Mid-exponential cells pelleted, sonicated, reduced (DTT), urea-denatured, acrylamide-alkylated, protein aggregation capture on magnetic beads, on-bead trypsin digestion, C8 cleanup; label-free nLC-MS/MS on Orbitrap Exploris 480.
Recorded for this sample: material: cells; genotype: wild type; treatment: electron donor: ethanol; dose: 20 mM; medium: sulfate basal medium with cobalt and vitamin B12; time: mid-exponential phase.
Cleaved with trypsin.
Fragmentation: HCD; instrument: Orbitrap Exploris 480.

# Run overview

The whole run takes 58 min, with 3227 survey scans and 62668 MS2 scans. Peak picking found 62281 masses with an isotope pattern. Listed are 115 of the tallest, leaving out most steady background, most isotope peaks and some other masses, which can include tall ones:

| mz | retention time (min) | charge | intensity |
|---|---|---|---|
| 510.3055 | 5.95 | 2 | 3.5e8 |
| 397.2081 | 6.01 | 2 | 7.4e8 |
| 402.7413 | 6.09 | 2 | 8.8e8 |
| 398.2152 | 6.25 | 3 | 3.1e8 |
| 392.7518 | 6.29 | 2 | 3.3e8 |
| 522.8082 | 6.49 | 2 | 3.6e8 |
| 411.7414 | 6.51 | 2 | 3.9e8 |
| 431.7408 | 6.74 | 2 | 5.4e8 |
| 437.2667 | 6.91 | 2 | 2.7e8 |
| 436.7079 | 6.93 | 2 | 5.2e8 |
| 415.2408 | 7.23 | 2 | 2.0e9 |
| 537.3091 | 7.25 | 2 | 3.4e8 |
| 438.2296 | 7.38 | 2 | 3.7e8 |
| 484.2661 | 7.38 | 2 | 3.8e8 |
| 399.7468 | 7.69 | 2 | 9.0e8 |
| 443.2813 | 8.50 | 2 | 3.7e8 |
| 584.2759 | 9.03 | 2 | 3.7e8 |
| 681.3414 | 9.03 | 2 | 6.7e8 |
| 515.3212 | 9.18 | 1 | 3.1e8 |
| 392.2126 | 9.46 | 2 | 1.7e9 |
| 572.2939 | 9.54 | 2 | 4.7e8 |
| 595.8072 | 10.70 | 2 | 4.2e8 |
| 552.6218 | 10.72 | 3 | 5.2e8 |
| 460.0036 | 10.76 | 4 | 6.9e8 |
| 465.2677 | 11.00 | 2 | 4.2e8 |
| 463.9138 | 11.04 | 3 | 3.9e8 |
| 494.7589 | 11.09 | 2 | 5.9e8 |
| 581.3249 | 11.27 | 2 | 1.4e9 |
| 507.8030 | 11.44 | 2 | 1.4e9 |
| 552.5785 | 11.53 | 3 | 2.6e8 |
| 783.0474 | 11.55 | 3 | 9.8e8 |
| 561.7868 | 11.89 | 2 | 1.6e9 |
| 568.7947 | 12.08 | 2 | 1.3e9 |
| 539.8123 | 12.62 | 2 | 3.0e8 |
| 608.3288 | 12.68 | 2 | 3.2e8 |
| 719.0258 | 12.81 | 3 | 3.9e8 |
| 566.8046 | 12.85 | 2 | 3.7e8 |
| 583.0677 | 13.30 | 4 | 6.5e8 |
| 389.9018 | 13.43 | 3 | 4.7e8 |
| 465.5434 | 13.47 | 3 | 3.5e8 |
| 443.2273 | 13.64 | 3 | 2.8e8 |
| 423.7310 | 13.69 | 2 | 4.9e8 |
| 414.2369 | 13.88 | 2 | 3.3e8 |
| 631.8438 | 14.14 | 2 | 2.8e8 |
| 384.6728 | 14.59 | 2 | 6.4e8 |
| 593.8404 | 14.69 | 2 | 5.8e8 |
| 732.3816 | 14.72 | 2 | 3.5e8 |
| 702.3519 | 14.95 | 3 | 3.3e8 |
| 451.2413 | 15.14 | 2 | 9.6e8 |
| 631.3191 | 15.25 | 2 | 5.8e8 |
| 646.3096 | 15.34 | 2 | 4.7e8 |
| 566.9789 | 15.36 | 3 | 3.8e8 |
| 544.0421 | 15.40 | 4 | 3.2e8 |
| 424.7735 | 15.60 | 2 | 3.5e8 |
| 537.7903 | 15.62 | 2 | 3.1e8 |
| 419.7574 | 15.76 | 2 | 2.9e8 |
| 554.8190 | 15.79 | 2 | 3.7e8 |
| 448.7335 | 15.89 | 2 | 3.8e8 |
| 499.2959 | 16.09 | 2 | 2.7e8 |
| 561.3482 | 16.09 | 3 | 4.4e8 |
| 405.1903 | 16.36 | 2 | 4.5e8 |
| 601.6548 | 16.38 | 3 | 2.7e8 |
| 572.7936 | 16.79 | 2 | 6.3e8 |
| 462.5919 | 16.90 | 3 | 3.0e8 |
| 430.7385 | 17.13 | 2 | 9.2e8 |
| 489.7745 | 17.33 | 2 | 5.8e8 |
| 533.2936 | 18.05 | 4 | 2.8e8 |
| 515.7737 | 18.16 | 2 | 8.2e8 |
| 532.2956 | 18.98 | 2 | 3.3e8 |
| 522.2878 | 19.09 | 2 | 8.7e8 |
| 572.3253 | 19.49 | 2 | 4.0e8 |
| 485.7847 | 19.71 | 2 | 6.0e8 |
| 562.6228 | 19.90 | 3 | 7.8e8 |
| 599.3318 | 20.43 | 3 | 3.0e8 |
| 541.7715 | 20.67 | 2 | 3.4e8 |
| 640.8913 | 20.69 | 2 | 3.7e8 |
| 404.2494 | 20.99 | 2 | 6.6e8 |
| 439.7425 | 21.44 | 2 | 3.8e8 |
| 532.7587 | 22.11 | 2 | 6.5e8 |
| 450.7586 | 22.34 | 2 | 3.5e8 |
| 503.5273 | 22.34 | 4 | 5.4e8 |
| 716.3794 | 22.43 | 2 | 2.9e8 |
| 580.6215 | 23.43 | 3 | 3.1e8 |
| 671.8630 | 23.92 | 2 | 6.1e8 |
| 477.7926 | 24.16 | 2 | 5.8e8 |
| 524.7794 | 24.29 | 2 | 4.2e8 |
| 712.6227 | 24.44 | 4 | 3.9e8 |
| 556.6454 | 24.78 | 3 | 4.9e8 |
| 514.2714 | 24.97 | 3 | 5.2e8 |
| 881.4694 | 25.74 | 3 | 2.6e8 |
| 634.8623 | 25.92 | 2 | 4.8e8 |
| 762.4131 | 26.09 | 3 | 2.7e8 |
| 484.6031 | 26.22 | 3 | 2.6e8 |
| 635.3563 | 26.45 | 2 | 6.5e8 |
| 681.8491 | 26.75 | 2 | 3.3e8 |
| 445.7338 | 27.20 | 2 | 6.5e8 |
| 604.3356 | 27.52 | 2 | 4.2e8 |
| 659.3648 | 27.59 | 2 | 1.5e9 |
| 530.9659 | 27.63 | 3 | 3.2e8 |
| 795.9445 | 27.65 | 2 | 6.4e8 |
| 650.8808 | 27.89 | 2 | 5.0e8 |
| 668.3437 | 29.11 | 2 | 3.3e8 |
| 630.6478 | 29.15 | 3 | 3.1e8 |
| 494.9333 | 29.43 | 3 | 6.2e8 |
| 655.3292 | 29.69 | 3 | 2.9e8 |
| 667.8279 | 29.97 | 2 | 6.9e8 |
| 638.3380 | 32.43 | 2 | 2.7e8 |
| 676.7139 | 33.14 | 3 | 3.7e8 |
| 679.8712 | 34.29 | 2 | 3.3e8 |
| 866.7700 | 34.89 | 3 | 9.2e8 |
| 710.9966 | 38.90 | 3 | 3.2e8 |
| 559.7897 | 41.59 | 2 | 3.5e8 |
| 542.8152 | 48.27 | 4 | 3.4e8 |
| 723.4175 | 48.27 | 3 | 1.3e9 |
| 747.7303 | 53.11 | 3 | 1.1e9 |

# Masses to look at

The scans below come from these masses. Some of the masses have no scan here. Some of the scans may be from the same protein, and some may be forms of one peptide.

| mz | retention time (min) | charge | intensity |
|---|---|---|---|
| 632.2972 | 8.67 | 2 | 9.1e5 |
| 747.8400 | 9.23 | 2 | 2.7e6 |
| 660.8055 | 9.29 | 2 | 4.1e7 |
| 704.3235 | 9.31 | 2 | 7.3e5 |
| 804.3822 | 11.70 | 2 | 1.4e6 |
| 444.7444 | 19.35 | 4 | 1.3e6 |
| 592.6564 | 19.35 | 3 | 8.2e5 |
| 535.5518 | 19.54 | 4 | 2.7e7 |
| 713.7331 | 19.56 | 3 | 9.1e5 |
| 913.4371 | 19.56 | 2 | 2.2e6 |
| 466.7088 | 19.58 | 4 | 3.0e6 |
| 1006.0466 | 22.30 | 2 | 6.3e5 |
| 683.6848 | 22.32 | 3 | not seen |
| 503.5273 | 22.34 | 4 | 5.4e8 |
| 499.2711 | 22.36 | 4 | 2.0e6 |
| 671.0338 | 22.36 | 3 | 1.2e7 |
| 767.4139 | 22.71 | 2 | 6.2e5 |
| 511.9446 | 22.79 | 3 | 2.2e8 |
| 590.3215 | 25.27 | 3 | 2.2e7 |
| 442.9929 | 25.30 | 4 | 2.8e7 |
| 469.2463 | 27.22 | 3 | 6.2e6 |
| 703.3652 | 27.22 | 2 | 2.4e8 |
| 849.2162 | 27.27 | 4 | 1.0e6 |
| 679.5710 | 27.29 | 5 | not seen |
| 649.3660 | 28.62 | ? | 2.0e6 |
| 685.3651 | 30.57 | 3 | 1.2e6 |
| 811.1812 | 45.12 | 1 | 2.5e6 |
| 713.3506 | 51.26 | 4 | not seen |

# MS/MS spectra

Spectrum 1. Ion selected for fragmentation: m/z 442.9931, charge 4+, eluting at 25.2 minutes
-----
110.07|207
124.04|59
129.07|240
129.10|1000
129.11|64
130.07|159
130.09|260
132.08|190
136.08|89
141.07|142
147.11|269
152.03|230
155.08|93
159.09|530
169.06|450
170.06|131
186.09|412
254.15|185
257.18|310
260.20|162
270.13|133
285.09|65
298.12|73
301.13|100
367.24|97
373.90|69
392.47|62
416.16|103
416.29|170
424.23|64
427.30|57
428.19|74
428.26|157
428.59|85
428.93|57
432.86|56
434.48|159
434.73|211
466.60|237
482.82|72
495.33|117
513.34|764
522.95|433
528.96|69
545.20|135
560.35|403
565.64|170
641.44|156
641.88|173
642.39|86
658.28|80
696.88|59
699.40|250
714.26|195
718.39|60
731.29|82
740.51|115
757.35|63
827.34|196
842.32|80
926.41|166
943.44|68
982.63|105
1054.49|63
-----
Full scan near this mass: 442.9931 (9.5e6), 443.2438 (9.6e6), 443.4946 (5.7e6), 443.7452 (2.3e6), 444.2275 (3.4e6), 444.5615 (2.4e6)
Peptide call: GQWDYHEIVKPGVLK
How sure: 99%
Source protein: Dissimilatory-type sulfite reductase subunit beta (dsrB, A0A4P6HUH6, Solidesulfovibrio carbinolicus)
Peak identities: [(129.10, "y1-H2O"), (513.34, "y5"), (159.09, "imm. W"), (169.06, "b2-NH3"), (186.09, "b2"), (560.35, "y10++"), (257.18, "y5++"), (147.11, "y1"), (130.09, "y1-NH3"), (699.40, "y12++"), (466.60, "y12+++"), (110.07, "imm. H"), (254.15, "int(PGV)"), (641.88, "y11++"), (416.29, "y4"), (260.20, "y2"), (428.26, "y11+++"), (641.44, "y6"), (545.20, "int(DYHE)"), (740.51, "y7"), (982.63, "y9"), (416.16, "int(DYH)"), (301.13, "int(YH)"), (367.24, "int(PGVL)"), (155.08, "int(PG)"), (136.08, "imm. Y"), (482.82, "y9-H2O++"), (373.90, "y10+++"), (427.30, "y8++")]

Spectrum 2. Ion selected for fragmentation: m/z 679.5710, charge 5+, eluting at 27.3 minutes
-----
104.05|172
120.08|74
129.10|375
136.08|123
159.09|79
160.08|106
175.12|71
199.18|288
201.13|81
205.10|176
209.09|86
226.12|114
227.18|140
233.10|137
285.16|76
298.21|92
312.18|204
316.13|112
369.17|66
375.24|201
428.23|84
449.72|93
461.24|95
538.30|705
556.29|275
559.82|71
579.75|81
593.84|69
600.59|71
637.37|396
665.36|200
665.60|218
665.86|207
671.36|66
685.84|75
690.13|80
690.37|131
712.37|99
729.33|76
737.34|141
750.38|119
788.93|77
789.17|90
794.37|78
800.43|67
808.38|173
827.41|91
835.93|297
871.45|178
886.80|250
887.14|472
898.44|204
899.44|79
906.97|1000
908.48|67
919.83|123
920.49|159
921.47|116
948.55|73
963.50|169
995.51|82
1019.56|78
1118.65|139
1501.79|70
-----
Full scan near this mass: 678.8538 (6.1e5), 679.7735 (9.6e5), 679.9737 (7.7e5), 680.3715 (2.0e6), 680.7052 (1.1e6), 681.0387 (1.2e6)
Peptide call: NKGQWDYHEIVKPGVLKHVGLSGDVVYTVR
How sure: 90%
Source protein: Dissimilatory-type sulfite reductase subunit beta (dsrB, A0A4P6HUH6, Solidesulfovibrio carbinolicus)
Peak identities: [(538.30, "y4"), (887.14, "b24+++ 13C"), (637.37, "y5"), (886.80, "b24+++"), (375.24, "y3"), (1118.65, "y21++"), (136.08, "imm. Y"), (919.83, "b25+++"), (226.12, "b2-NH3"), (428.23, "b4"), (995.51, "y9"), (579.75, "b9++"), (159.09, "imm. W"), (729.33, "b6"), (685.84, "b11++"), (948.55, "y18++"), (175.12, "y1"), (1501.79, "b27-NH3++"), (908.48, "y8"), (800.43, "b21+++")]
Probable co-eluting peptide: LLAAPRPGGEGVLAFYDHR [z=3] - b2 227.18, b3 298.21, y2 312.18, y5 737.34, y6 808.38, y7 921.47, b11 1019.56

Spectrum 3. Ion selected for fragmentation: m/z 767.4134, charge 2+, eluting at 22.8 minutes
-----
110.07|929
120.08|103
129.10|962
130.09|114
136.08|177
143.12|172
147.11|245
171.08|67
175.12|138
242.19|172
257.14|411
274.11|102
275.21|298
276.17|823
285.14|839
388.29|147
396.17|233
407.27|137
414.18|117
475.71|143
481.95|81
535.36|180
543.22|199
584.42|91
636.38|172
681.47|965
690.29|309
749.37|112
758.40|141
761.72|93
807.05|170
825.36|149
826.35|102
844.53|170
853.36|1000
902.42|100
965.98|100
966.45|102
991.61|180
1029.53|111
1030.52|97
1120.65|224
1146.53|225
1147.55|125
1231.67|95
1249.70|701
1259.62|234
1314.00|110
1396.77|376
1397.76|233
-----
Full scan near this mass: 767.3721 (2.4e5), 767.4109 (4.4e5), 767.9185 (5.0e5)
Peptide call: HFEEFYPPVIKK
How sure: 99%
Source protein: Dissimilatory-type sulfite reductase subunit beta (dsrB, A0A4P6HUH6, Solidesulfovibrio carbinolicus)
Peak identities: [(853.36, "b6"), (681.47, "y6"), (129.10, "y1-H2O"), (110.07, "imm. H"), (285.14, "b2"), (1249.70, "y10"), (257.14, "a2"), (1396.77, "y11"), (690.29, "b5"), (275.21, "y2"), (147.11, "y1"), (1259.62, "b10"), (396.17, "b3-H2O"), (1146.53, "b9"), (1120.65, "y9"), (543.22, "b4"), (535.36, "int(PPVIK)"), (991.61, "y8"), (136.08, "imm. Y"), (242.19, "int(IK)"), (844.53, "y7"), (825.36, "a6"), (388.29, "y3"), (475.71, "b7++"), (758.40, "precursor-H2O++"), (407.27, "int(PPVI)"), (414.18, "b3"), (130.09, "y1-NH3"), (120.08, "imm. F"), (1231.67, "y10-H2O"), (584.42, "y5")]

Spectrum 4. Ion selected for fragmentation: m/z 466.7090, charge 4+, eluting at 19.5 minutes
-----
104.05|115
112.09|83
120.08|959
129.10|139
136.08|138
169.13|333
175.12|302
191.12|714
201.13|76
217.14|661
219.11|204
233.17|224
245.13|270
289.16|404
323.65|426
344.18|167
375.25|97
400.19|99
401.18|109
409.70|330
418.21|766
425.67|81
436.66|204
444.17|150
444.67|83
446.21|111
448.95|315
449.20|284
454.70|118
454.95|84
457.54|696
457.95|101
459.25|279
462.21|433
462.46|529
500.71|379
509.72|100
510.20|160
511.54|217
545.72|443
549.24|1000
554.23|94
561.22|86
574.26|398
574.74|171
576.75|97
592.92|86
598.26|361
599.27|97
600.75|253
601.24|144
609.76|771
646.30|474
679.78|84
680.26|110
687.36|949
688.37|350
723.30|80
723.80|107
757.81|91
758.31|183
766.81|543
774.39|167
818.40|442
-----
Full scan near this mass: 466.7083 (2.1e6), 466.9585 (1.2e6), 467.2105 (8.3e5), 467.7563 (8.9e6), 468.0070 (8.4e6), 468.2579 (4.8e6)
Peptide call: AFISSGYNPDKPMENR + a calcium ion in place of two protons (+37.947 Da) (site open)
How sure: 90%
Source protein: Dissimilatory-type sulfite reductase subunit beta (dsrB, A0A4P6HUH6, Solidesulfovibrio carbinolicus)
Peak identities: [(549.24, "y4"), (120.08, "imm. F"), (609.76, "b11++"), (418.21, "y3"), (191.12, "a2"), (766.81, "y13++"), (462.46, "precursor-NH3++++"), (646.30, "y5"), (462.21, "precursor-H2O++++"), (323.65, "y5++"), (289.16, "y2"), (598.26, "y15+++"), (448.95, "y15++++"), (175.12, "y1"), (449.20, "y15++++ 13C"), (600.75, "b11-H2O++"), (511.54, "y13+++"), (219.11, "b2"), (758.31, "y13-NH3++"), (774.39, "y6"), (601.24, "b11-NH3++"), (136.08, "imm. Y"), (104.05, "imm. M"), (401.18, "y3-NH3"), (723.80, "b13++"), (400.19, "y3-H2O"), (757.81, "y13-H2O++"), (561.22, "y9-NH3++"), (679.78, "y11++"), (112.09, "imm. R-NH3"), (723.30, "y12++"), (201.13, "int(IS)")]

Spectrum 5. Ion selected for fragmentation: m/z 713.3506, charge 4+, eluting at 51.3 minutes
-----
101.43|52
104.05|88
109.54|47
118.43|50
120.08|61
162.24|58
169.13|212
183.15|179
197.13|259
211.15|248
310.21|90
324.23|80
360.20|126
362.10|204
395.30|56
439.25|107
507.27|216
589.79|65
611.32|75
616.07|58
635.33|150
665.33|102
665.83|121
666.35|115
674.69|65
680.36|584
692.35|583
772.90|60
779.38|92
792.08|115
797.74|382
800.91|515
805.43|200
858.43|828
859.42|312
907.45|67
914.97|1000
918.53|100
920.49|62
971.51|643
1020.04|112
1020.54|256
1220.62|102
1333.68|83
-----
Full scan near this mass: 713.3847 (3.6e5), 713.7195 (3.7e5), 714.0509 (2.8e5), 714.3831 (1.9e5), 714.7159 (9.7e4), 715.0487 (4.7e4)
Peptide call: not identified

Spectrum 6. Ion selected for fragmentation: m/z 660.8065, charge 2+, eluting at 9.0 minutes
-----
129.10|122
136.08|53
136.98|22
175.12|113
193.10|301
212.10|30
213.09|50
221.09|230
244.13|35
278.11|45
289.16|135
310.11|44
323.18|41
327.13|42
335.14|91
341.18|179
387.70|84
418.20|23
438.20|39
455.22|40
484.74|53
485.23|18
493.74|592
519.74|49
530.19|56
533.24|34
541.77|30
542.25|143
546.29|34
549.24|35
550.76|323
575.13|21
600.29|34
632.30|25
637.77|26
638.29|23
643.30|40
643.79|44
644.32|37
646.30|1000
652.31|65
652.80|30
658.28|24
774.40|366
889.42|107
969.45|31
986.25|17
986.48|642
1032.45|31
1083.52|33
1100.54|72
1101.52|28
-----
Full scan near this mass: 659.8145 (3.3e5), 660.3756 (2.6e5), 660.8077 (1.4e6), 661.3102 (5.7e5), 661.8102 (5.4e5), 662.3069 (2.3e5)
Relative to scan 4, this peptide measures about 543.21 Da lighter. Recurring here: scan 4's y1, y2, y3, y4, y5 and y6.
Peptide call: GYNPDKPMENR
How sure: 99%
Source protein: Dissimilatory-type sulfite reductase subunit beta (dsrB, A0A4P6HUH6, Solidesulfovibrio carbinolicus)
Peak identities: [(646.30, "y5"), (986.48, "y8"), (493.74, "y8++"), (774.40, "y6"), (550.76, "y9++"), (193.10, "a2"), (221.09, "b2"), (341.18, "int(PDK)"), (542.25, "y9-NH3++"), (289.16, "y2"), (175.12, "y1"), (889.42, "y7"), (335.14, "b3"), (387.70, "y6++"), (530.19, "b5-NH3"), (136.08, "imm. Y"), (484.74, "y8-H2O++"), (213.09, "int(PD)"), (278.11, "int(YN)"), (327.13, "int(NPD)"), (455.22, "int(NPDK)"), (244.13, "int(DK)"), (549.24, "y4"), (969.45, "y8-NH3"), (1032.45, "b9"), (212.10, "int(NP)"), (632.30, "y10++"), (658.28, "b6-NH3"), (418.20, "y3"), (485.23, "y8-NH3++")]

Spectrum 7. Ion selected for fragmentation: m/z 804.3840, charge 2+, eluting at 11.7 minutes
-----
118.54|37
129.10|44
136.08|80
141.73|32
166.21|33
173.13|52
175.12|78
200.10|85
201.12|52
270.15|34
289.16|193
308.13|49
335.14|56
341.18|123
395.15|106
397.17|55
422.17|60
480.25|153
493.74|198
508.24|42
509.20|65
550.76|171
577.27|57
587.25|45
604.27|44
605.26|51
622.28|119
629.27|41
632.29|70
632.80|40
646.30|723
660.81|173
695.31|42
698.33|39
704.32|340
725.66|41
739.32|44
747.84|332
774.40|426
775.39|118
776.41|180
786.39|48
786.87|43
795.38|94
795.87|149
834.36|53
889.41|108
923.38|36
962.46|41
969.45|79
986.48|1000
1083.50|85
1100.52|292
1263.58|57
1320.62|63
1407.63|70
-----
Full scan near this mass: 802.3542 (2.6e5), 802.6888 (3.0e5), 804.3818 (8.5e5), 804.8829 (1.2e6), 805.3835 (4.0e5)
Against scan 6, the neutral mass is about 287.15 Da heavier. Recurring here: scan 6's y2, y5, y6, y7, y8, y8++, y9++ and y10++. Shifted by that mass: that scan's b2 to 508.24 (b5 here), b3 to 622.28 (b6 here).
Peptide call: ISSGYNPDKPMENR
How sure: 99%
Source protein: Dissimilatory-type sulfite reductase subunit beta (dsrB, A0A4P6HUH6, Solidesulfovibrio carbinolicus)
Peak identities: [(986.48, "y8"), (646.30, "y5"), (774.40, "y6"), (704.32, "y12++"), (747.84, "y13++"), (1100.52, "y9"), (493.74, "y8++"), (289.16, "y2"), (660.81, "y11++"), (550.76, "y9++"), (480.25, "a5"), (795.87, "precursor-NH3++"), (341.18, "int(PDK)"), (622.28, "b6"), (889.41, "y7"), (395.15, "int(SSGY)"), (795.38, "precursor-H2O++"), (1083.50, "y9-NH3"), (136.08, "imm. Y"), (969.45, "y8-NH3"), (175.12, "y1"), (632.29, "y10++"), (1407.63, "y12"), (1320.62, "y11"), (422.17, "int(SGYN)"), (1263.58, "y10"), (335.14, "int(GYN)"), (834.36, "b8"), (173.13, "a2"), (201.12, "b2"), (605.26, "b6-NH3"), (308.13, "int(SGY)"), (739.32, "y13-NH3++"), (604.27, "b6-H2O"), (508.24, "b5"), (695.31, "y12-H2O++"), (962.46, "b9"), (629.27, "y5-NH3"), (270.15, "b3-H2O")]

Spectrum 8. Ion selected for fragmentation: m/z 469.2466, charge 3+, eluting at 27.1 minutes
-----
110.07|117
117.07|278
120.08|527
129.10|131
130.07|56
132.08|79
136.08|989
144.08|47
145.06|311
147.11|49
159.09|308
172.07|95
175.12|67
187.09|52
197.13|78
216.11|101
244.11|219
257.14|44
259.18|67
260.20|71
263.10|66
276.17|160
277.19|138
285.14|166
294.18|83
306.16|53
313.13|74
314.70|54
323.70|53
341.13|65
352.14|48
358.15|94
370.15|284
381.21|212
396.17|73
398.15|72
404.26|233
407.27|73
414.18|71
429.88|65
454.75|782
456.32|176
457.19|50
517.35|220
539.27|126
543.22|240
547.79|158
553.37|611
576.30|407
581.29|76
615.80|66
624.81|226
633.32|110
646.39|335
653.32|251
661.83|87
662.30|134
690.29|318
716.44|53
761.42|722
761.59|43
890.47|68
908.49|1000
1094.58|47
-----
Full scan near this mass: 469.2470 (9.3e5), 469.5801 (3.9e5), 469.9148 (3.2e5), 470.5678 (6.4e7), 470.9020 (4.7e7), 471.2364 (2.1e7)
Against scan 3, the neutral mass is about 128.09 Da lighter. Recurring here: scan 3's b2, b3, b4, b5 and y1. Moved by the same mass: scan 3's y3 to 260.20 (y2 here), y5 to 456.32 (y4 here), y6 to 553.37 (y5 here), y7 to 716.44 (y6 here).
Peptide call: HFEEFYPPVIK
How sure: 99%
Source protein: Dissimilatory-type sulfite reductase subunit beta (dsrB, A0A4P6HUH6, Solidesulfovibrio carbinolicus)
Peak identities: [(136.08, "imm. Y"), (553.37, "y5"), (120.08, "imm. F"), (690.29, "b5"), (543.22, "b4"), (456.32, "y4"), (285.14, "b2"), (277.19, "y5++"), (662.30, "a5"), (129.10, "y1-H2O"), (110.07, "imm. H"), (294.18, "int(PPV)"), (396.17, "b3-H2O"), (407.27, "int(PPVI)"), (414.18, "b3"), (260.20, "y2"), (716.44, "y6"), (147.11, "y1"), (257.14, "a2")]

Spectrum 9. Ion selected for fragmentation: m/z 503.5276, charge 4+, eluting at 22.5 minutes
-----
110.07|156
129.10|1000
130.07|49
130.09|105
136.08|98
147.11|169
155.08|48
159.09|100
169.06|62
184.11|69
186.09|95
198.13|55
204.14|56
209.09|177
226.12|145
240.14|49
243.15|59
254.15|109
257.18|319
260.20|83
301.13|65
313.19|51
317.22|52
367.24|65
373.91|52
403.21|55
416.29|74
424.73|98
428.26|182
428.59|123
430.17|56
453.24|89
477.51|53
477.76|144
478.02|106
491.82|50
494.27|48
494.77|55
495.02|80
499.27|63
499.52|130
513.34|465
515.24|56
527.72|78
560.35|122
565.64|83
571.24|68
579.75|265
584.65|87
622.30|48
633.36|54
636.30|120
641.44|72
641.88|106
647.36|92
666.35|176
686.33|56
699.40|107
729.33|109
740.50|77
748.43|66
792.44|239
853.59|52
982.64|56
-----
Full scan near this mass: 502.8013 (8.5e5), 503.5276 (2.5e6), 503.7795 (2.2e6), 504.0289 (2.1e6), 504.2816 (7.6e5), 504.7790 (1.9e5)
Relative to scan 1, this peptide measures about 242.14 Da heavier. Recurring here: that scan's y6, y7, y9, y10++, y10+++, y11++, y11+++ and y12++.
Peptide call: NKGQWDYHEIVKPGVLK
How sure: 99%
Source protein: Dissimilatory-type sulfite reductase subunit beta (dsrB, A0A4P6HUH6, Solidesulfovibrio carbinolicus)
Peak identities: [(129.10, "y1-H2O"), (513.34, "y5"), (257.18, "y5++"), (579.75, "b9++"), (792.44, "y13++"), (428.26, "y11+++"), (147.11, "y1"), (110.07, "imm. H"), (226.12, "b2-NH3"), (499.52, "precursor-NH3++++ 13C"), (560.35, "y10++"), (636.30, "b10++"), (254.15, "int(PGV)"), (729.33, "b6"), (699.40, "y12++"), (641.88, "y11++"), (130.09, "y1-NH3"), (159.09, "imm. W"), (136.08, "imm. Y"), (186.09, "int(GQ)"), (584.65, "b15+++"), (260.20, "y2"), (740.50, "y7"), (416.29, "y4"), (641.44, "y6"), (571.24, "b9-NH3++"), (367.24, "int(PGVL)"), (301.13, "int(YH)"), (499.27, "precursor-NH3++++"), (243.15, "b2"), (430.17, "int(QWD)"), (515.24, "b8++"), (982.64, "y9"), (633.36, "y11-NH3++"), (373.91, "y10+++"), (853.59, "y8"), (491.82, "y9++"), (155.08, "int(PG)")]

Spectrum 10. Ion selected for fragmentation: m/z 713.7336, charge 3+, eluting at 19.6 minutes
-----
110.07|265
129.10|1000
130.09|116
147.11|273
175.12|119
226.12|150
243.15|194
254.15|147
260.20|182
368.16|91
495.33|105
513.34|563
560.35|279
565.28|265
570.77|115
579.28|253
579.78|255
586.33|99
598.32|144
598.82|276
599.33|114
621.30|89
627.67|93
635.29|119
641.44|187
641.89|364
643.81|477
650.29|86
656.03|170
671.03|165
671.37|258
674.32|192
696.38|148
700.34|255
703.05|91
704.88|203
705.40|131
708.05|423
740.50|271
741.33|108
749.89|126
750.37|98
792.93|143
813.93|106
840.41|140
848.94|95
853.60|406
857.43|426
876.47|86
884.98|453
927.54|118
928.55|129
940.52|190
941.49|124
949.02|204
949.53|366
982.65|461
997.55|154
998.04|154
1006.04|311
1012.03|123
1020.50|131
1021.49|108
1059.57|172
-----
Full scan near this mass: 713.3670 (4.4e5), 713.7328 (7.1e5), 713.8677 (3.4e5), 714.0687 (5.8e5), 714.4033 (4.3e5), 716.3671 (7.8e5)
Compared with scan 9, the neutral mass is about 128.10 Da heavier. The peaks in common include that scan's y2, y5, y6, y7, y8, y9, y10++ and y11++. Shifted by that mass, divided by the ion's charge: that scan's b6 to 857.43 (b7 here), b8++ to 579.28 (b9++ here), b9++ to 643.81 (b10++ here), b10++ to 700.34 (b11++ here).
Peptide call: KNKGQWDYHEIVKPGVLK
How sure: 99%
Source protein: Dissimilatory-type sulfite reductase subunit beta (dsrB, A0A4P6HUH6, Solidesulfovibrio carbinolicus)
Peak identities: [(129.10, "y1-H2O"), (513.34, "y5"), (643.81, "b10++"), (982.65, "y9"), (884.98, "y15++"), (857.43, "b7"), (708.05, "precursor-NH3+++"), (853.60, "y8"), (641.89, "y11++"), (1006.04, "y17++"), (560.35, "y10++"), (147.11, "y1"), (740.50, "y7"), (110.07, "imm. H"), (579.78, "b9++ 13C"), (700.34, "b11++"), (579.28, "b9++"), (949.02, "y16++"), (243.15, "b2"), (940.52, "y16-NH3++"), (641.44, "y6"), (260.20, "y2"), (997.55, "y17-NH3++"), (226.12, "b2-NH3"), (254.15, "int(PGV)"), (840.41, "b7-NH3"), (1020.50, "b8"), (749.89, "b12++"), (635.29, "b10-NH3++"), (130.09, "y1-NH3"), (570.77, "b9-NH3++"), (813.93, "b13++"), (876.47, "y15-NH3++")]

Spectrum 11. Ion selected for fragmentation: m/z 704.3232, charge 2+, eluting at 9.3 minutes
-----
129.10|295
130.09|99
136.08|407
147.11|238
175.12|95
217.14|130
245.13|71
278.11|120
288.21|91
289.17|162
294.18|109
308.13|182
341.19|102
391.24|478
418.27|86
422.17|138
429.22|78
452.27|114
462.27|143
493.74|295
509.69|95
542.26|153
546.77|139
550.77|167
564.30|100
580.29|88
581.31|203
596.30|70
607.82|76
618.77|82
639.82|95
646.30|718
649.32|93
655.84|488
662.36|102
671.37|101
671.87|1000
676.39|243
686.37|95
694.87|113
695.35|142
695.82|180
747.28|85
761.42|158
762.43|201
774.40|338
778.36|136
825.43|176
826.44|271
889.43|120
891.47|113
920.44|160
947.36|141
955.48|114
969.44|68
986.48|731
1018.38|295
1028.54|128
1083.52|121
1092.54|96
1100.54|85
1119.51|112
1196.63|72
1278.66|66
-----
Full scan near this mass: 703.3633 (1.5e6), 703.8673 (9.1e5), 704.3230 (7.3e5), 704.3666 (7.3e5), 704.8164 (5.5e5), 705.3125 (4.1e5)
Relative to scan 6, this peptide measures about 87.03 Da heavier. Shared peaks include scan 6's y1, y2, y5, y6, y7, y8, y8++ and y9++. Shifted by that mass: that scan's b2 to 308.13 (b3 here), b3 to 422.17 (b4 here), b9 to 1119.51 (b10 here).
Peptide call: SGYNPDKPMENR
How sure: 99%
Source protein: Dissimilatory-type sulfite reductase subunit beta (dsrB, A0A4P6HUH6, Solidesulfovibrio carbinolicus)
Peak identities: [(986.48, "y8"), (646.30, "y5"), (136.08, "imm. Y"), (774.40, "y6"), (493.74, "y8++"), (308.13, "b3"), (695.82, "precursor-NH3++"), (550.77, "y9++"), (289.17, "y2"), (542.26, "y9-NH3++"), (422.17, "b4"), (1083.52, "y9-NH3"), (889.43, "y7"), (1119.51, "b10"), (341.19, "int(PDK)"), (175.12, "y1"), (1100.54, "y9"), (969.44, "y8-NH3")]

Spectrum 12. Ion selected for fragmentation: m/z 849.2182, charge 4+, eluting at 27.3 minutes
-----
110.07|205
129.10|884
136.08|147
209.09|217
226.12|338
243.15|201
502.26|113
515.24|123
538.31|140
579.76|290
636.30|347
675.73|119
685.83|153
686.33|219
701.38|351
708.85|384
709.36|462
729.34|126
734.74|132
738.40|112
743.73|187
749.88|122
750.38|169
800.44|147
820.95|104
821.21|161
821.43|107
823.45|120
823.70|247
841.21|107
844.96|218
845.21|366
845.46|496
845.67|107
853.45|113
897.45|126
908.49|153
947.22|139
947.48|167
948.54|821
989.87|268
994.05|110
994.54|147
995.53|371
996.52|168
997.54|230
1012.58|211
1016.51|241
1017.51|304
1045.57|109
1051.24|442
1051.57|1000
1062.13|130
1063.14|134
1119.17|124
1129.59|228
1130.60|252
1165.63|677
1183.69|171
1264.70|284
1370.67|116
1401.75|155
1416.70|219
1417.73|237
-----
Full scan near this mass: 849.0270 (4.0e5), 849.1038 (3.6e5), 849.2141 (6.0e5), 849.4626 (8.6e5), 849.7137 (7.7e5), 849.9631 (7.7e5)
Same neutral mass as scan 2, in a different charge state and at about the same time. Recurring here: scan 2's b6, b9++, b11++, b21+++, y4, y8, y9 and y18++.
Peptide call: NKGQWDYHEIVKPGVLKHVGLSGDVVYTVR
How sure: 90%
Source protein: Dissimilatory-type sulfite reductase subunit beta (dsrB, A0A4P6HUH6, Solidesulfovibrio carbinolicus)
Peak identities: [(1051.57, "y28+++ 13C"), (948.54, "y18++"), (1165.63, "y11"), (845.46, "precursor-NH3++++ 13C2"), (1051.24, "y28+++"), (995.53, "y9"), (845.21, "precursor-NH3++++ 13C"), (701.38, "y13++"), (636.30, "b10++"), (226.12, "b2-NH3"), (579.76, "b9++"), (1264.70, "y12"), (686.33, "b11++ 13C"), (844.96, "precursor-NH3++++"), (1012.58, "y19++"), (110.07, "imm. H"), (243.15, "b2"), (743.73, "b19+++"), (750.38, "b12++ 13C"), (1401.75, "y13"), (685.83, "b11++"), (908.49, "y8"), (800.44, "b21+++"), (136.08, "imm. Y"), (538.31, "y4"), (1062.13, "y20++"), (729.34, "b6"), (515.24, "b8++"), (749.88, "b12++"), (1370.67, "b11")]

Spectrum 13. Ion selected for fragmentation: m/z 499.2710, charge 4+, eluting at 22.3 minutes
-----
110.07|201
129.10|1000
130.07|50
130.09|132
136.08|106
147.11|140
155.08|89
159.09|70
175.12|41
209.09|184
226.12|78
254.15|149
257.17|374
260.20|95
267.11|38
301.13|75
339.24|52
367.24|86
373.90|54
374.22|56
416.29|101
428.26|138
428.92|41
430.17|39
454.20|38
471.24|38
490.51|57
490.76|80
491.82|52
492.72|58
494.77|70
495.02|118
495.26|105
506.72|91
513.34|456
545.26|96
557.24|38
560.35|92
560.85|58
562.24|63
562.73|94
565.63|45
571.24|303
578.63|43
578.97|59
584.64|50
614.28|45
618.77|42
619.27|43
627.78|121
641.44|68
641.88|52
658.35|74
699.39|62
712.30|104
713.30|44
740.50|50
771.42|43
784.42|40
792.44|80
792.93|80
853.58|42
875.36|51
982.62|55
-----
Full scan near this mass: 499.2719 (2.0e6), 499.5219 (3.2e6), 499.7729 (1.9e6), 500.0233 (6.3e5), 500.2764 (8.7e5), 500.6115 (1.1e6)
Peptide call: unknown

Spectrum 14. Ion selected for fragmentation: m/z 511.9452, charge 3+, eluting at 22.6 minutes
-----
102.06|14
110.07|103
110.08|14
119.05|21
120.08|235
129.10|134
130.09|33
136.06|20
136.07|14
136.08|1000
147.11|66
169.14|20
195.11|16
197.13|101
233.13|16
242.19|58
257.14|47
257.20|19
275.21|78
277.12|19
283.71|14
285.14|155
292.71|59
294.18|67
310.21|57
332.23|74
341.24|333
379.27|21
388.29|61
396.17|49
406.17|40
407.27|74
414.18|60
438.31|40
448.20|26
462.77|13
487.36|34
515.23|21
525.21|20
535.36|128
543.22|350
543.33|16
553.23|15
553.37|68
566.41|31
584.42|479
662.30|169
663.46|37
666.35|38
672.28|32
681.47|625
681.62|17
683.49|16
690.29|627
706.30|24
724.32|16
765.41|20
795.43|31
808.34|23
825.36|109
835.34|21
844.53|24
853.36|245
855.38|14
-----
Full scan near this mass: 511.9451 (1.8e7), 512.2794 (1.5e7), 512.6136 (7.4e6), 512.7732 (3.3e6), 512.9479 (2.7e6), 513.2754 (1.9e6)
The same neutral mass as scan 3, at another charge and at about the same time. Shared peaks include scan 3's b5, b6, y1, y2, y3, y5, y6 and y7.
Peptide call: HFEEFYPPVIKK
How sure: 99%
Source protein: Dissimilatory-type sulfite reductase subunit beta (dsrB, A0A4P6HUH6, Solidesulfovibrio carbinolicus)
Peak identities: [(136.08, "imm. Y"), (690.29, "b5"), (681.47, "y6"), (584.42, "y5"), (543.22, "b4"), (341.24, "y6++"), (853.36, "b6"), (120.08, "imm. F"), (662.30, "a5"), (285.14, "b2"), (129.10, "y1-H2O"), (535.36, "int(PPVIK)"), (825.36, "a6"), (110.07, "imm. H"), (197.13, "int(PV)"), (275.21, "y2"), (407.27, "int(PPVI)"), (294.18, "int(PPV)"), (147.11, "y1"), (388.29, "y3"), (414.18, "b3"), (292.71, "y5++"), (242.19, "int(IK)"), (310.21, "int(PVI)"), (396.17, "b3-H2O"), (257.14, "a2"), (406.17, "int(FEE)"), (438.31, "int(PVIK)"), (487.36, "y4"), (130.09, "y1-NH3"), (672.28, "b5-H2O"), (844.53, "y7"), (515.23, "b8-H2O++"), (525.21, "b4-H2O"), (169.14, "int(PV-CO)"), (277.12, "int(FE)"), (257.20, "y2-H2O"), (195.11, "int(PP)"), (553.23, "int(FEEF)"), (102.06, "imm. E")]

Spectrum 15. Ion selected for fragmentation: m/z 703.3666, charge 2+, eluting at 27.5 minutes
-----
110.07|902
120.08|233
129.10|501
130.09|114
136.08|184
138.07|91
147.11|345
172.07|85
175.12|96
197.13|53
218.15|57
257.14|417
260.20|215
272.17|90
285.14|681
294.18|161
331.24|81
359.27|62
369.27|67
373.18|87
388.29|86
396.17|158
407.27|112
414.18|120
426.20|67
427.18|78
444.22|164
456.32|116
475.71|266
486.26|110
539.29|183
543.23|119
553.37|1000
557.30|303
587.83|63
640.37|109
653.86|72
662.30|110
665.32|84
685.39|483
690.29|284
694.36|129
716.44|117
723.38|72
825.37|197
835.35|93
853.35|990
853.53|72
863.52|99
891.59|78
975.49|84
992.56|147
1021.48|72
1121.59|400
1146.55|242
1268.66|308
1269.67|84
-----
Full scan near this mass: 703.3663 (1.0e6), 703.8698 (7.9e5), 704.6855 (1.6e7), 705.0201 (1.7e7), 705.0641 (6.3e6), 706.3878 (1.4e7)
The same neutral mass as scan 8, in a different charge state and at about the same time. The peaks in common include scan 8's b3, b4, b5, y1, y2, y4, y5 and y6.
Peptide call: HFEEFYPPVIK
How sure: 99%
Source protein: Dissimilatory-type sulfite reductase subunit beta (dsrB, A0A4P6HUH6, Solidesulfovibrio carbinolicus)
Peak identities: [(553.37, "y5"), (853.35, "b6"), (110.07, "imm. H"), (285.14, "b2"), (129.10, "y1-H2O"), (257.14, "a2"), (1121.59, "y9"), (147.11, "y1"), (1268.66, "y10"), (690.29, "b5"), (475.71, "b7++"), (1146.55, "b9"), (120.08, "imm. F"), (260.20, "y2"), (136.08, "imm. Y"), (294.18, "int(PPV)"), (396.17, "b3-H2O"), (992.56, "y8"), (694.36, "precursor-H2O++"), (414.18, "b3"), (543.23, "b4"), (716.44, "y6"), (456.32, "y4"), (130.09, "y1-NH3"), (407.27, "int(PPVI)"), (662.30, "a5"), (835.35, "b6-H2O"), (427.18, "b6++"), (359.27, "y3"), (197.13, "int(PV)")]

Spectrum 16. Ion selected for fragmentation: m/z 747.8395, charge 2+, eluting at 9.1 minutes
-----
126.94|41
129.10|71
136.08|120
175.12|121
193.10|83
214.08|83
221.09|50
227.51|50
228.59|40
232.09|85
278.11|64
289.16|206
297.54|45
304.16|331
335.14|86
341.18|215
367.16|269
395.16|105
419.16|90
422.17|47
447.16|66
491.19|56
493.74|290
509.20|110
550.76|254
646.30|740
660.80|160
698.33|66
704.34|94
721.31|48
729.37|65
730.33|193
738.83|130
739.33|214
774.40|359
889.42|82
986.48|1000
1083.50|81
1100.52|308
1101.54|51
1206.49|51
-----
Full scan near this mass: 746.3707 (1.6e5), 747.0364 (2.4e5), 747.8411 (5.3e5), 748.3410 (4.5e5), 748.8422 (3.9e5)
Compared with scan 11, the neutral mass is about 87.03 Da heavier. The peaks in common include that scan's y2, y5, y6, y7, y8, y8++, y9 and y9++. Moved by the same mass: that scan's b3 to 395.16 (b4 here), b4 to 509.20 (b5 here).
Peptide call: SSGYNPDKPMENR
How sure: 99%
Source protein: Dissimilatory-type sulfite reductase subunit beta (dsrB, A0A4P6HUH6, Solidesulfovibrio carbinolicus)
Peak identities: [(986.48, "y8"), (646.30, "y5"), (774.40, "y6"), (1100.52, "y9"), (493.74, "y8++"), (367.16, "a4"), (550.76, "y9++"), (341.18, "int(PDK)"), (739.33, "precursor-NH3++"), (289.16, "y2"), (660.80, "y11++"), (738.83, "precursor-H2O++"), (175.12, "y1"), (136.08, "imm. Y"), (509.20, "b5"), (395.16, "b4"), (335.14, "int(GYN)"), (232.09, "b3"), (214.08, "b3-H2O"), (889.42, "y7"), (1083.50, "y9-NH3"), (278.11, "int(YN)"), (491.19, "b5-H2O"), (422.17, "int(SGYN)")]

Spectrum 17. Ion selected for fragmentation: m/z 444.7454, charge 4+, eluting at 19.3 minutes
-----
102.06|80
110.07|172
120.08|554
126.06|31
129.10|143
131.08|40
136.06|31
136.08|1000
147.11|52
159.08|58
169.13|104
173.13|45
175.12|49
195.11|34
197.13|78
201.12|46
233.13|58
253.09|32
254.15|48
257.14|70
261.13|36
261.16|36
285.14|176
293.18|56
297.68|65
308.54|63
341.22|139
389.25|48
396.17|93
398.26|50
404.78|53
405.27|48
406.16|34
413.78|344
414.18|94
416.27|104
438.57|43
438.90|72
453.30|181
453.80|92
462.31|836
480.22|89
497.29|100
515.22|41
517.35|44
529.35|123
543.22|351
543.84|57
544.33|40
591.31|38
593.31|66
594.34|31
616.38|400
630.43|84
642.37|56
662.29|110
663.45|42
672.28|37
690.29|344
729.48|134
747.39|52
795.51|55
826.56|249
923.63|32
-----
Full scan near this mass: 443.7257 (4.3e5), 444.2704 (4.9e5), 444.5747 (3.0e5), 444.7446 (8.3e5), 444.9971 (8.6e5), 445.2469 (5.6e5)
Against scan 14, this peptide measures about 242.14 Da heavier. Shared peaks include that scan's b2, b3, b4, b5 and y1. Shifted by that mass, divided by the ion's charge: that scan's y2 to 517.35 (y4 here), y3 to 630.43 (y5 here), y5 to 826.56 (y7 here), y5++ to 413.78 (y7++ here), y6++ to 462.31 (y8++ here).
Peptide call: HFEEFYPPVIKKNK
How sure: 99%
Source protein: Dissimilatory-type sulfite reductase subunit beta (dsrB, A0A4P6HUH6, Solidesulfovibrio carbinolicus)
Peak identities: [(136.08, "imm. Y"), (462.31, "y8++"), (120.08, "imm. F"), (543.22, "b4"), (690.29, "b5"), (413.78, "y7++"), (826.56, "y7"), (285.14, "b2"), (110.07, "imm. H"), (129.10, "y1-H2O"), (662.29, "a5"), (169.13, "int(PV-CO)"), (414.18, "b3"), (396.17, "b3-H2O"), (453.80, "y8-NH3++"), (630.43, "y5"), (102.06, "imm. E"), (197.13, "int(PV)"), (257.14, "a2"), (308.54, "y8+++"), (233.13, "int(YP-CO)"), (543.84, "y9++"), (147.11, "y1"), (389.25, "y3"), (405.27, "y7-NH3++"), (517.35, "y4"), (131.08, "y2++"), (672.28, "b5-H2O"), (261.13, "int(YP)"), (261.16, "y2"), (406.16, "int(FEE)"), (195.11, "int(PP)")]

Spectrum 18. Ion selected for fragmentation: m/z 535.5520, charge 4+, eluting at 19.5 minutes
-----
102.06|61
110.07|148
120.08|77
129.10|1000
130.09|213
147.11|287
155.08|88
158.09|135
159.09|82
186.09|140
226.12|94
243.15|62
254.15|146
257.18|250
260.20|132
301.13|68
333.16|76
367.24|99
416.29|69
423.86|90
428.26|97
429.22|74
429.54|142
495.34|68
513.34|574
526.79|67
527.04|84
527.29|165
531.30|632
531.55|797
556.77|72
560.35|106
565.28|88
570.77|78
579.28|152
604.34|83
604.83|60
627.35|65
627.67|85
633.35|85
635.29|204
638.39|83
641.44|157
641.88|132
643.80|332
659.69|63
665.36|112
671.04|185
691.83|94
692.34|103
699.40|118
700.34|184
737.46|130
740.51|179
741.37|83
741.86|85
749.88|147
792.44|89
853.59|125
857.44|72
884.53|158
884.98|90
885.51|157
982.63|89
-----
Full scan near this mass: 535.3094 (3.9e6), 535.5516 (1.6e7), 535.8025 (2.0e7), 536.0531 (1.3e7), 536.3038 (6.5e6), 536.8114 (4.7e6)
Same neutral mass as scan 10, in a different charge state and at about the same time. Recurring here: that scan's y5, y6, y7, y8, y9, y10++, y11++ and y15++.
Peptide call: KNKGQWDYHEIVKPGVLK
How sure: 99%
Source protein: Dissimilatory-type sulfite reductase subunit beta (dsrB, A0A4P6HUH6, Solidesulfovibrio carbinolicus)
Peak identities: [(129.10, "y1-H2O"), (531.55, "precursor-NH3++++ 13C"), (531.30, "precursor-NH3++++"), (513.34, "y5"), (643.80, "b10++"), (147.11, "y1"), (257.18, "y5++"), (130.09, "y1-NH3"), (635.29, "b10-NH3++"), (671.04, "y17+++"), (700.34, "b11++"), (740.51, "y7"), (641.44, "y6"), (579.28, "b9++"), (110.07, "imm. H"), (749.88, "b12++"), (254.15, "int(PGV)"), (429.54, "b10+++"), (186.09, "int(GQ)"), (158.09, "int(GQ-CO)"), (641.88, "y11++"), (260.20, "y2"), (853.59, "y8"), (699.40, "y12++"), (560.35, "y10++"), (692.34, "b11-NH3++ 13C"), (367.24, "int(PGVL)"), (428.26, "b4"), (226.12, "b2-NH3"), (691.83, "b11-NH3++"), (884.98, "y15++"), (792.44, "y13++"), (982.63, "y9"), (155.08, "int(PG)"), (741.37, "b12-NH3++"), (159.09, "imm. W"), (570.77, "b9-NH3++"), (429.22, "b7++"), (857.44, "b7"), (416.29, "y4"), (301.13, "int(YH)"), (243.15, "b2"), (102.06, "imm. E")]

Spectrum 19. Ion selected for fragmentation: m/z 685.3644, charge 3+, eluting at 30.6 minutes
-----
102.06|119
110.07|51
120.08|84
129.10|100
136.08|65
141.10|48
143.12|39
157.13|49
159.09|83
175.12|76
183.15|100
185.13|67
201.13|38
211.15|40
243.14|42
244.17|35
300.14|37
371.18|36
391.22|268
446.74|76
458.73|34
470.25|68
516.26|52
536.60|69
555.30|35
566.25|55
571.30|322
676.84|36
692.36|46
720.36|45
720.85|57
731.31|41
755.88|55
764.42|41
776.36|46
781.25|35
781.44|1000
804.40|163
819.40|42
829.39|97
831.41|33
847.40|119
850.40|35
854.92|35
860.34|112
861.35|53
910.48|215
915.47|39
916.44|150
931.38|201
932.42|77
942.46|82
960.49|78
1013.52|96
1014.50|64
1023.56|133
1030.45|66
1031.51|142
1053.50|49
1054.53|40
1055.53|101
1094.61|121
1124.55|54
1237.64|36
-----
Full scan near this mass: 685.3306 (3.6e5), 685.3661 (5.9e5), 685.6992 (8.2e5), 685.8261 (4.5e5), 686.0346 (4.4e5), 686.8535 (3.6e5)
Peptide call: VGTGQFADALALEPITGHTR
How sure: 90%
Source protein: Radical SAM protein (C3Y92_19560, A0A4P6HQB3, Solidesulfovibrio carbinolicus)
Peak identities: [(781.44, "y7"), (571.30, "y5"), (391.22, "y7++"), (910.48, "y8"), (1023.56, "y9"), (1094.61, "y10"), (102.06, "imm. E"), (847.40, "b9"), (129.10, "a2"), (183.15, "int(PI-CO)"), (829.39, "b9-H2O"), (1013.52, "b11-H2O"), (120.08, "imm. F"), (960.49, "b10"), (175.12, "y1"), (446.74, "y8-H2O++"), (470.25, "y4"), (185.13, "int(AL)"), (1014.50, "b11-NH3"), (110.07, "imm. H"), (157.13, "int(AL-CO)"), (776.36, "b8"), (243.14, "int(LE)"), (819.40, "a9"), (211.15, "int(PI)")]

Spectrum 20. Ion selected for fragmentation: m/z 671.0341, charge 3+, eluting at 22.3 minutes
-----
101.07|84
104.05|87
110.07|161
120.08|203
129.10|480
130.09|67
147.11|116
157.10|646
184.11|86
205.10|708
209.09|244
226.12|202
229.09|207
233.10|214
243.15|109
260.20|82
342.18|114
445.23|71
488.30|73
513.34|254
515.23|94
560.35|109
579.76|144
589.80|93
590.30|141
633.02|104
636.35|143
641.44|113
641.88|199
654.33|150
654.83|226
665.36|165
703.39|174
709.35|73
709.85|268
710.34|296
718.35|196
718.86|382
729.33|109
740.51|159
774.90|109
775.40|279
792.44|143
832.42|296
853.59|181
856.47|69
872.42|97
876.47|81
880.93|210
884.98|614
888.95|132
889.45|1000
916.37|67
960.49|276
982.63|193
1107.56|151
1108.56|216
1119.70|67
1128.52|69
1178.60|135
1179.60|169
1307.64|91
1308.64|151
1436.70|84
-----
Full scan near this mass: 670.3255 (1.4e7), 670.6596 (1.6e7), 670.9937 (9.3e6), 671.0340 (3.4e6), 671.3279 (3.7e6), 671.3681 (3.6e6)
The same neutral mass as scan 9, in a different charge state and at about the same time. Recurring here: scan 9's y5, y6, y7, y8, y9, y10++, y11++ and y13++.
Peptide call: NKGQWDYHEIVKPGVLK
How sure: 99%
Source protein: Dissimilatory-type sulfite reductase subunit beta (dsrB, A0A4P6HUH6, Solidesulfovibrio carbinolicus)
Peak identities: [(884.98, "y15++"), (129.10, "y1-H2O"), (513.34, "y5"), (226.12, "b2-NH3"), (641.88, "y11++"), (982.63, "y9"), (853.59, "y8"), (665.36, "precursor-NH3+++"), (110.07, "imm. H"), (740.51, "y7"), (579.76, "b9++"), (792.44, "y13++"), (147.11, "y1"), (641.44, "y6"), (243.15, "b2"), (729.33, "b6"), (560.35, "y10++"), (633.02, "y16+++"), (515.23, "b8++"), (101.07, "imm. Q"), (260.20, "y2"), (876.47, "y15-NH3++"), (856.47, "y14++"), (130.09, "y1-NH3"), (1119.70, "y10")]
Probable co-eluting peptide: TMNNLQEAFAGESQANRK [z=3] - b2 233.10, y4 488.30, y6 703.39, y9 960.49, y10 1107.56, y11 1178.60, y12 1307.64

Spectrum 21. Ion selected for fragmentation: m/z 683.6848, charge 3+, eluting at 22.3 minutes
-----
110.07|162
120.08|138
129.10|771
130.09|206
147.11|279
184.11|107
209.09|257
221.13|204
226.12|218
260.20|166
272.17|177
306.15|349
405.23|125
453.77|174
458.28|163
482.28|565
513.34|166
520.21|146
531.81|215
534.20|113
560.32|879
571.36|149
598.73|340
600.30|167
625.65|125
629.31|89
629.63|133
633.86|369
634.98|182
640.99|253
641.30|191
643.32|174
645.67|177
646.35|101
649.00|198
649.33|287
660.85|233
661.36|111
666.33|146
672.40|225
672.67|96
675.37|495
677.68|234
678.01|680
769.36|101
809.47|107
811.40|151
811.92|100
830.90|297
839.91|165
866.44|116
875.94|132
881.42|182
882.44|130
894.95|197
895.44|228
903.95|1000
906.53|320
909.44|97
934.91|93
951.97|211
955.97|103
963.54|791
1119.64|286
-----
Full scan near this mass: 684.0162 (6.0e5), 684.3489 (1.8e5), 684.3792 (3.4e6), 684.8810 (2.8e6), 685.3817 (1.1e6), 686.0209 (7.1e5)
Peptide call: NKGQWDYHEIVKPGVLK and a calcium ion in place of two protons (+37.947 Da), position not fixed by the fragments
How sure: 40%
Source protein: Dissimilatory-type sulfite reductase subunit beta (dsrB, A0A4P6HUH6, Solidesulfovibrio carbinolicus), if the peptide is right
Peak identities: [(903.95, "y15++"), (129.10, "y1-H2O"), (678.01, "precursor-NH3+++"), (598.73, "b9++"), (147.11, "y1"), (677.68, "precursor-H2O+++"), (895.44, "b15++"), (226.12, "b2-NH3"), (951.97, "b16++"), (130.09, "y1-NH3"), (894.95, "y15-H2O++"), (272.17, "a3"), (513.34, "y5"), (260.20, "y2"), (110.07, "imm. H"), (811.40, "y13++"), (866.44, "y14-H2O++"), (534.20, "b8++")]

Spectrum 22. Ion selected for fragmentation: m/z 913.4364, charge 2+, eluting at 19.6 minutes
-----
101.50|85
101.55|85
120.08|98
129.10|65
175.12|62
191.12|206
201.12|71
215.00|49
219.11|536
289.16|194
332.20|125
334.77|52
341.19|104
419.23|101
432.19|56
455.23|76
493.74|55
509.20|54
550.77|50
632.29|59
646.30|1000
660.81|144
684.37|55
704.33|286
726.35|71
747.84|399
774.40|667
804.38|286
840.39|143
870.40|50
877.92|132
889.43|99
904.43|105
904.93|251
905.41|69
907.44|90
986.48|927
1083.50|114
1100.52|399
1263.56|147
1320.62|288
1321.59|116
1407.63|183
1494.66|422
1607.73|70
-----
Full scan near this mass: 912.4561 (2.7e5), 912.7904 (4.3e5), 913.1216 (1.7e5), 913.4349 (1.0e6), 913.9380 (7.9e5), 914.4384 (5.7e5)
Against scan 4, this peptide measures about 37.95 Da lighter. Shared peaks include that scan's b2, y1, y2, y5 and y6. Shifted by that mass, divided by the ion's charge: that scan's y11++ to 660.81, y12++ to 704.33, y13++ to 747.84.
Peptide call: AFISSGYNPDKPMENR
How sure: 99%
Source protein: Dissimilatory-type sulfite reductase subunit beta (dsrB, A0A4P6HUH6, Solidesulfovibrio carbinolicus)
Peak identities: [(646.30, "y5"), (986.48, "y8"), (774.40, "y6"), (219.11, "b2"), (1494.66, "y13"), (1100.52, "y9"), (747.84, "y13++"), (1320.62, "y11"), (704.33, "y12++"), (804.38, "y14++"), (904.93, "precursor-NH3++"), (191.12, "a2"), (289.16, "y2"), (1407.63, "y12"), (1263.56, "y10"), (660.81, "y11++"), (840.39, "b8"), (877.92, "y15++"), (332.20, "b3"), (1083.50, "y9-NH3"), (904.43, "precursor-H2O++"), (341.19, "int(PDK)"), (419.23, "b4"), (889.43, "y7"), (120.08, "imm. F"), (455.23, "int(NPDK)"), (726.35, "b7"), (201.12, "int(IS)"), (1607.73, "y14"), (175.12, "y1"), (632.29, "y10++"), (432.19, "int(GYNP)"), (493.74, "y8++"), (550.77, "y9++")]

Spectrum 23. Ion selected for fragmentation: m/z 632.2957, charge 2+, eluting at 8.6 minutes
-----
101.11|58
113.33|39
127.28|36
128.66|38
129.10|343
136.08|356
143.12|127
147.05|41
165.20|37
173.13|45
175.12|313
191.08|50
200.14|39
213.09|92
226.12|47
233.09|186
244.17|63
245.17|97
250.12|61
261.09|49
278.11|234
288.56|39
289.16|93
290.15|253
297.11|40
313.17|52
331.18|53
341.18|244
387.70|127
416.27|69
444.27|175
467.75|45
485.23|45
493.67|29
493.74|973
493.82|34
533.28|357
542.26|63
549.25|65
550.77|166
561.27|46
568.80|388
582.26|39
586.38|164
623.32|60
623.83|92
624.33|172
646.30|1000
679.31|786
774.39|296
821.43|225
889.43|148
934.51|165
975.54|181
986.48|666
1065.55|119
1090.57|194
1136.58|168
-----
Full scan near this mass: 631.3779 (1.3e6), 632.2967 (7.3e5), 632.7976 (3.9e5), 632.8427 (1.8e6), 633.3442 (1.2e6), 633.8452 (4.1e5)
Against scan 6, the neutral mass is about 57.02 Da lighter. The peaks in common include that scan's y4, y5, y6, y6++, y7, y8, y8++ and y9++. Moved by the same mass: scan 6's b3 to 278.11 (b2 here).
Peptide call: YNPDKPMENR
How sure: 99%
Source protein: Dissimilatory-type sulfite reductase subunit beta (dsrB, A0A4P6HUH6, Solidesulfovibrio carbinolicus)
Peak identities: [(646.30, "y5"), (493.74, "y8++"), (986.48, "y8"), (136.08, "imm. Y"), (175.12, "y1"), (774.39, "y6"), (341.18, "int(PDK)"), (278.11, "b2"), (550.77, "y9++"), (889.43, "y7"), (387.70, "y6++"), (289.16, "y2"), (213.09, "int(PD)"), (549.25, "y4"), (542.26, "y9-NH3++"), (250.12, "a2"), (101.11, "imm. K"), (261.09, "b2-NH3"), (485.23, "y8-NH3++")]

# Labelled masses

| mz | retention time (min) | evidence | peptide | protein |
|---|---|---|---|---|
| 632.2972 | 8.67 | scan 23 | YNPDKPMENR | dsrB |
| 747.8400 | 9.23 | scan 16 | SSGYNPDKPMENR | dsrB |
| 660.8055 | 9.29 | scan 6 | GYNPDKPMENR | dsrB |
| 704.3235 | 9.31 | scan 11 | SGYNPDKPMENR | dsrB |
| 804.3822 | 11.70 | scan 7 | ISSGYNPDKPMENR | dsrB |
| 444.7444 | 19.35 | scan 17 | HFEEFYPPVIKKNK | dsrB |
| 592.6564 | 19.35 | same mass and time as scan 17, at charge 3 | HFEEFYPPVIKKNK | dsrB |
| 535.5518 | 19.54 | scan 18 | KNKGQWDYHEIVKPGVLK | dsrB |
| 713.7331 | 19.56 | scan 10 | KNKGQWDYHEIVKPGVLK | dsrB |
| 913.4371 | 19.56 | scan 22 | AFISSGYNPDKPMENR | dsrB |
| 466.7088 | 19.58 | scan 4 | AFISSGYNPDKPMENR plus a calcium ion in place of two protons (+37.947 Da), site not determined | dsrB |
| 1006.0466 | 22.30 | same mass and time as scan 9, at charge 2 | NKGQWDYHEIVKPGVLK | dsrB |
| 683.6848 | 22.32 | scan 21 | NKGQWDYHEIVKPGVLK with a calcium ion in place of two protons (+37.947 Da) (unlocalised) (only a guess) | dsrB, if the peptide is right |
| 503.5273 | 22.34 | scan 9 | NKGQWDYHEIVKPGVLK | dsrB |
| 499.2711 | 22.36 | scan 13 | unknown | - |
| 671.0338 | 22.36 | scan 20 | NKGQWDYHEIVKPGVLK | dsrB |
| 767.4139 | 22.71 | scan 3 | HFEEFYPPVIKK | dsrB |
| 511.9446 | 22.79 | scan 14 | HFEEFYPPVIKK | dsrB |
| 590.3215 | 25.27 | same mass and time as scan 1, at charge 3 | GQWDYHEIVKPGVLK | dsrB |
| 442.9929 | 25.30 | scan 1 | GQWDYHEIVKPGVLK | dsrB |
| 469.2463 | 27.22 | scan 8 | HFEEFYPPVIK | dsrB |
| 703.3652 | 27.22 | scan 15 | HFEEFYPPVIK | dsrB |
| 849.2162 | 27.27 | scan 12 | NKGQWDYHEIVKPGVLKHVGLSGDVVYTVR | dsrB |
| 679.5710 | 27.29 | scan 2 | NKGQWDYHEIVKPGVLKHVGLSGDVVYTVR | dsrB |
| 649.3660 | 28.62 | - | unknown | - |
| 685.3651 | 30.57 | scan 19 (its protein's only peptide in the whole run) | VGTGQFADALALEPITGHTR | Radical SAM protein (A0A4P6HQB3) (rests on one peptide) |
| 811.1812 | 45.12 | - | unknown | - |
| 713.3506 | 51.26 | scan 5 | unknown | - |

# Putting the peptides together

- Scans 1, 2, 3, 4, 6, 7, 8, 9, 10, 11, 12, 14, 15, 16, 17, 18, 20, 22 and 23: 13 peptides of Dissimilatory-type sulfite reductase subunit beta (dsrB, A0A4P6HUH6, Solidesulfovibrio carbinolicus). These scans cover residues 2-17 and 25-66 of its 387 residues. Scan 21 may belong here too.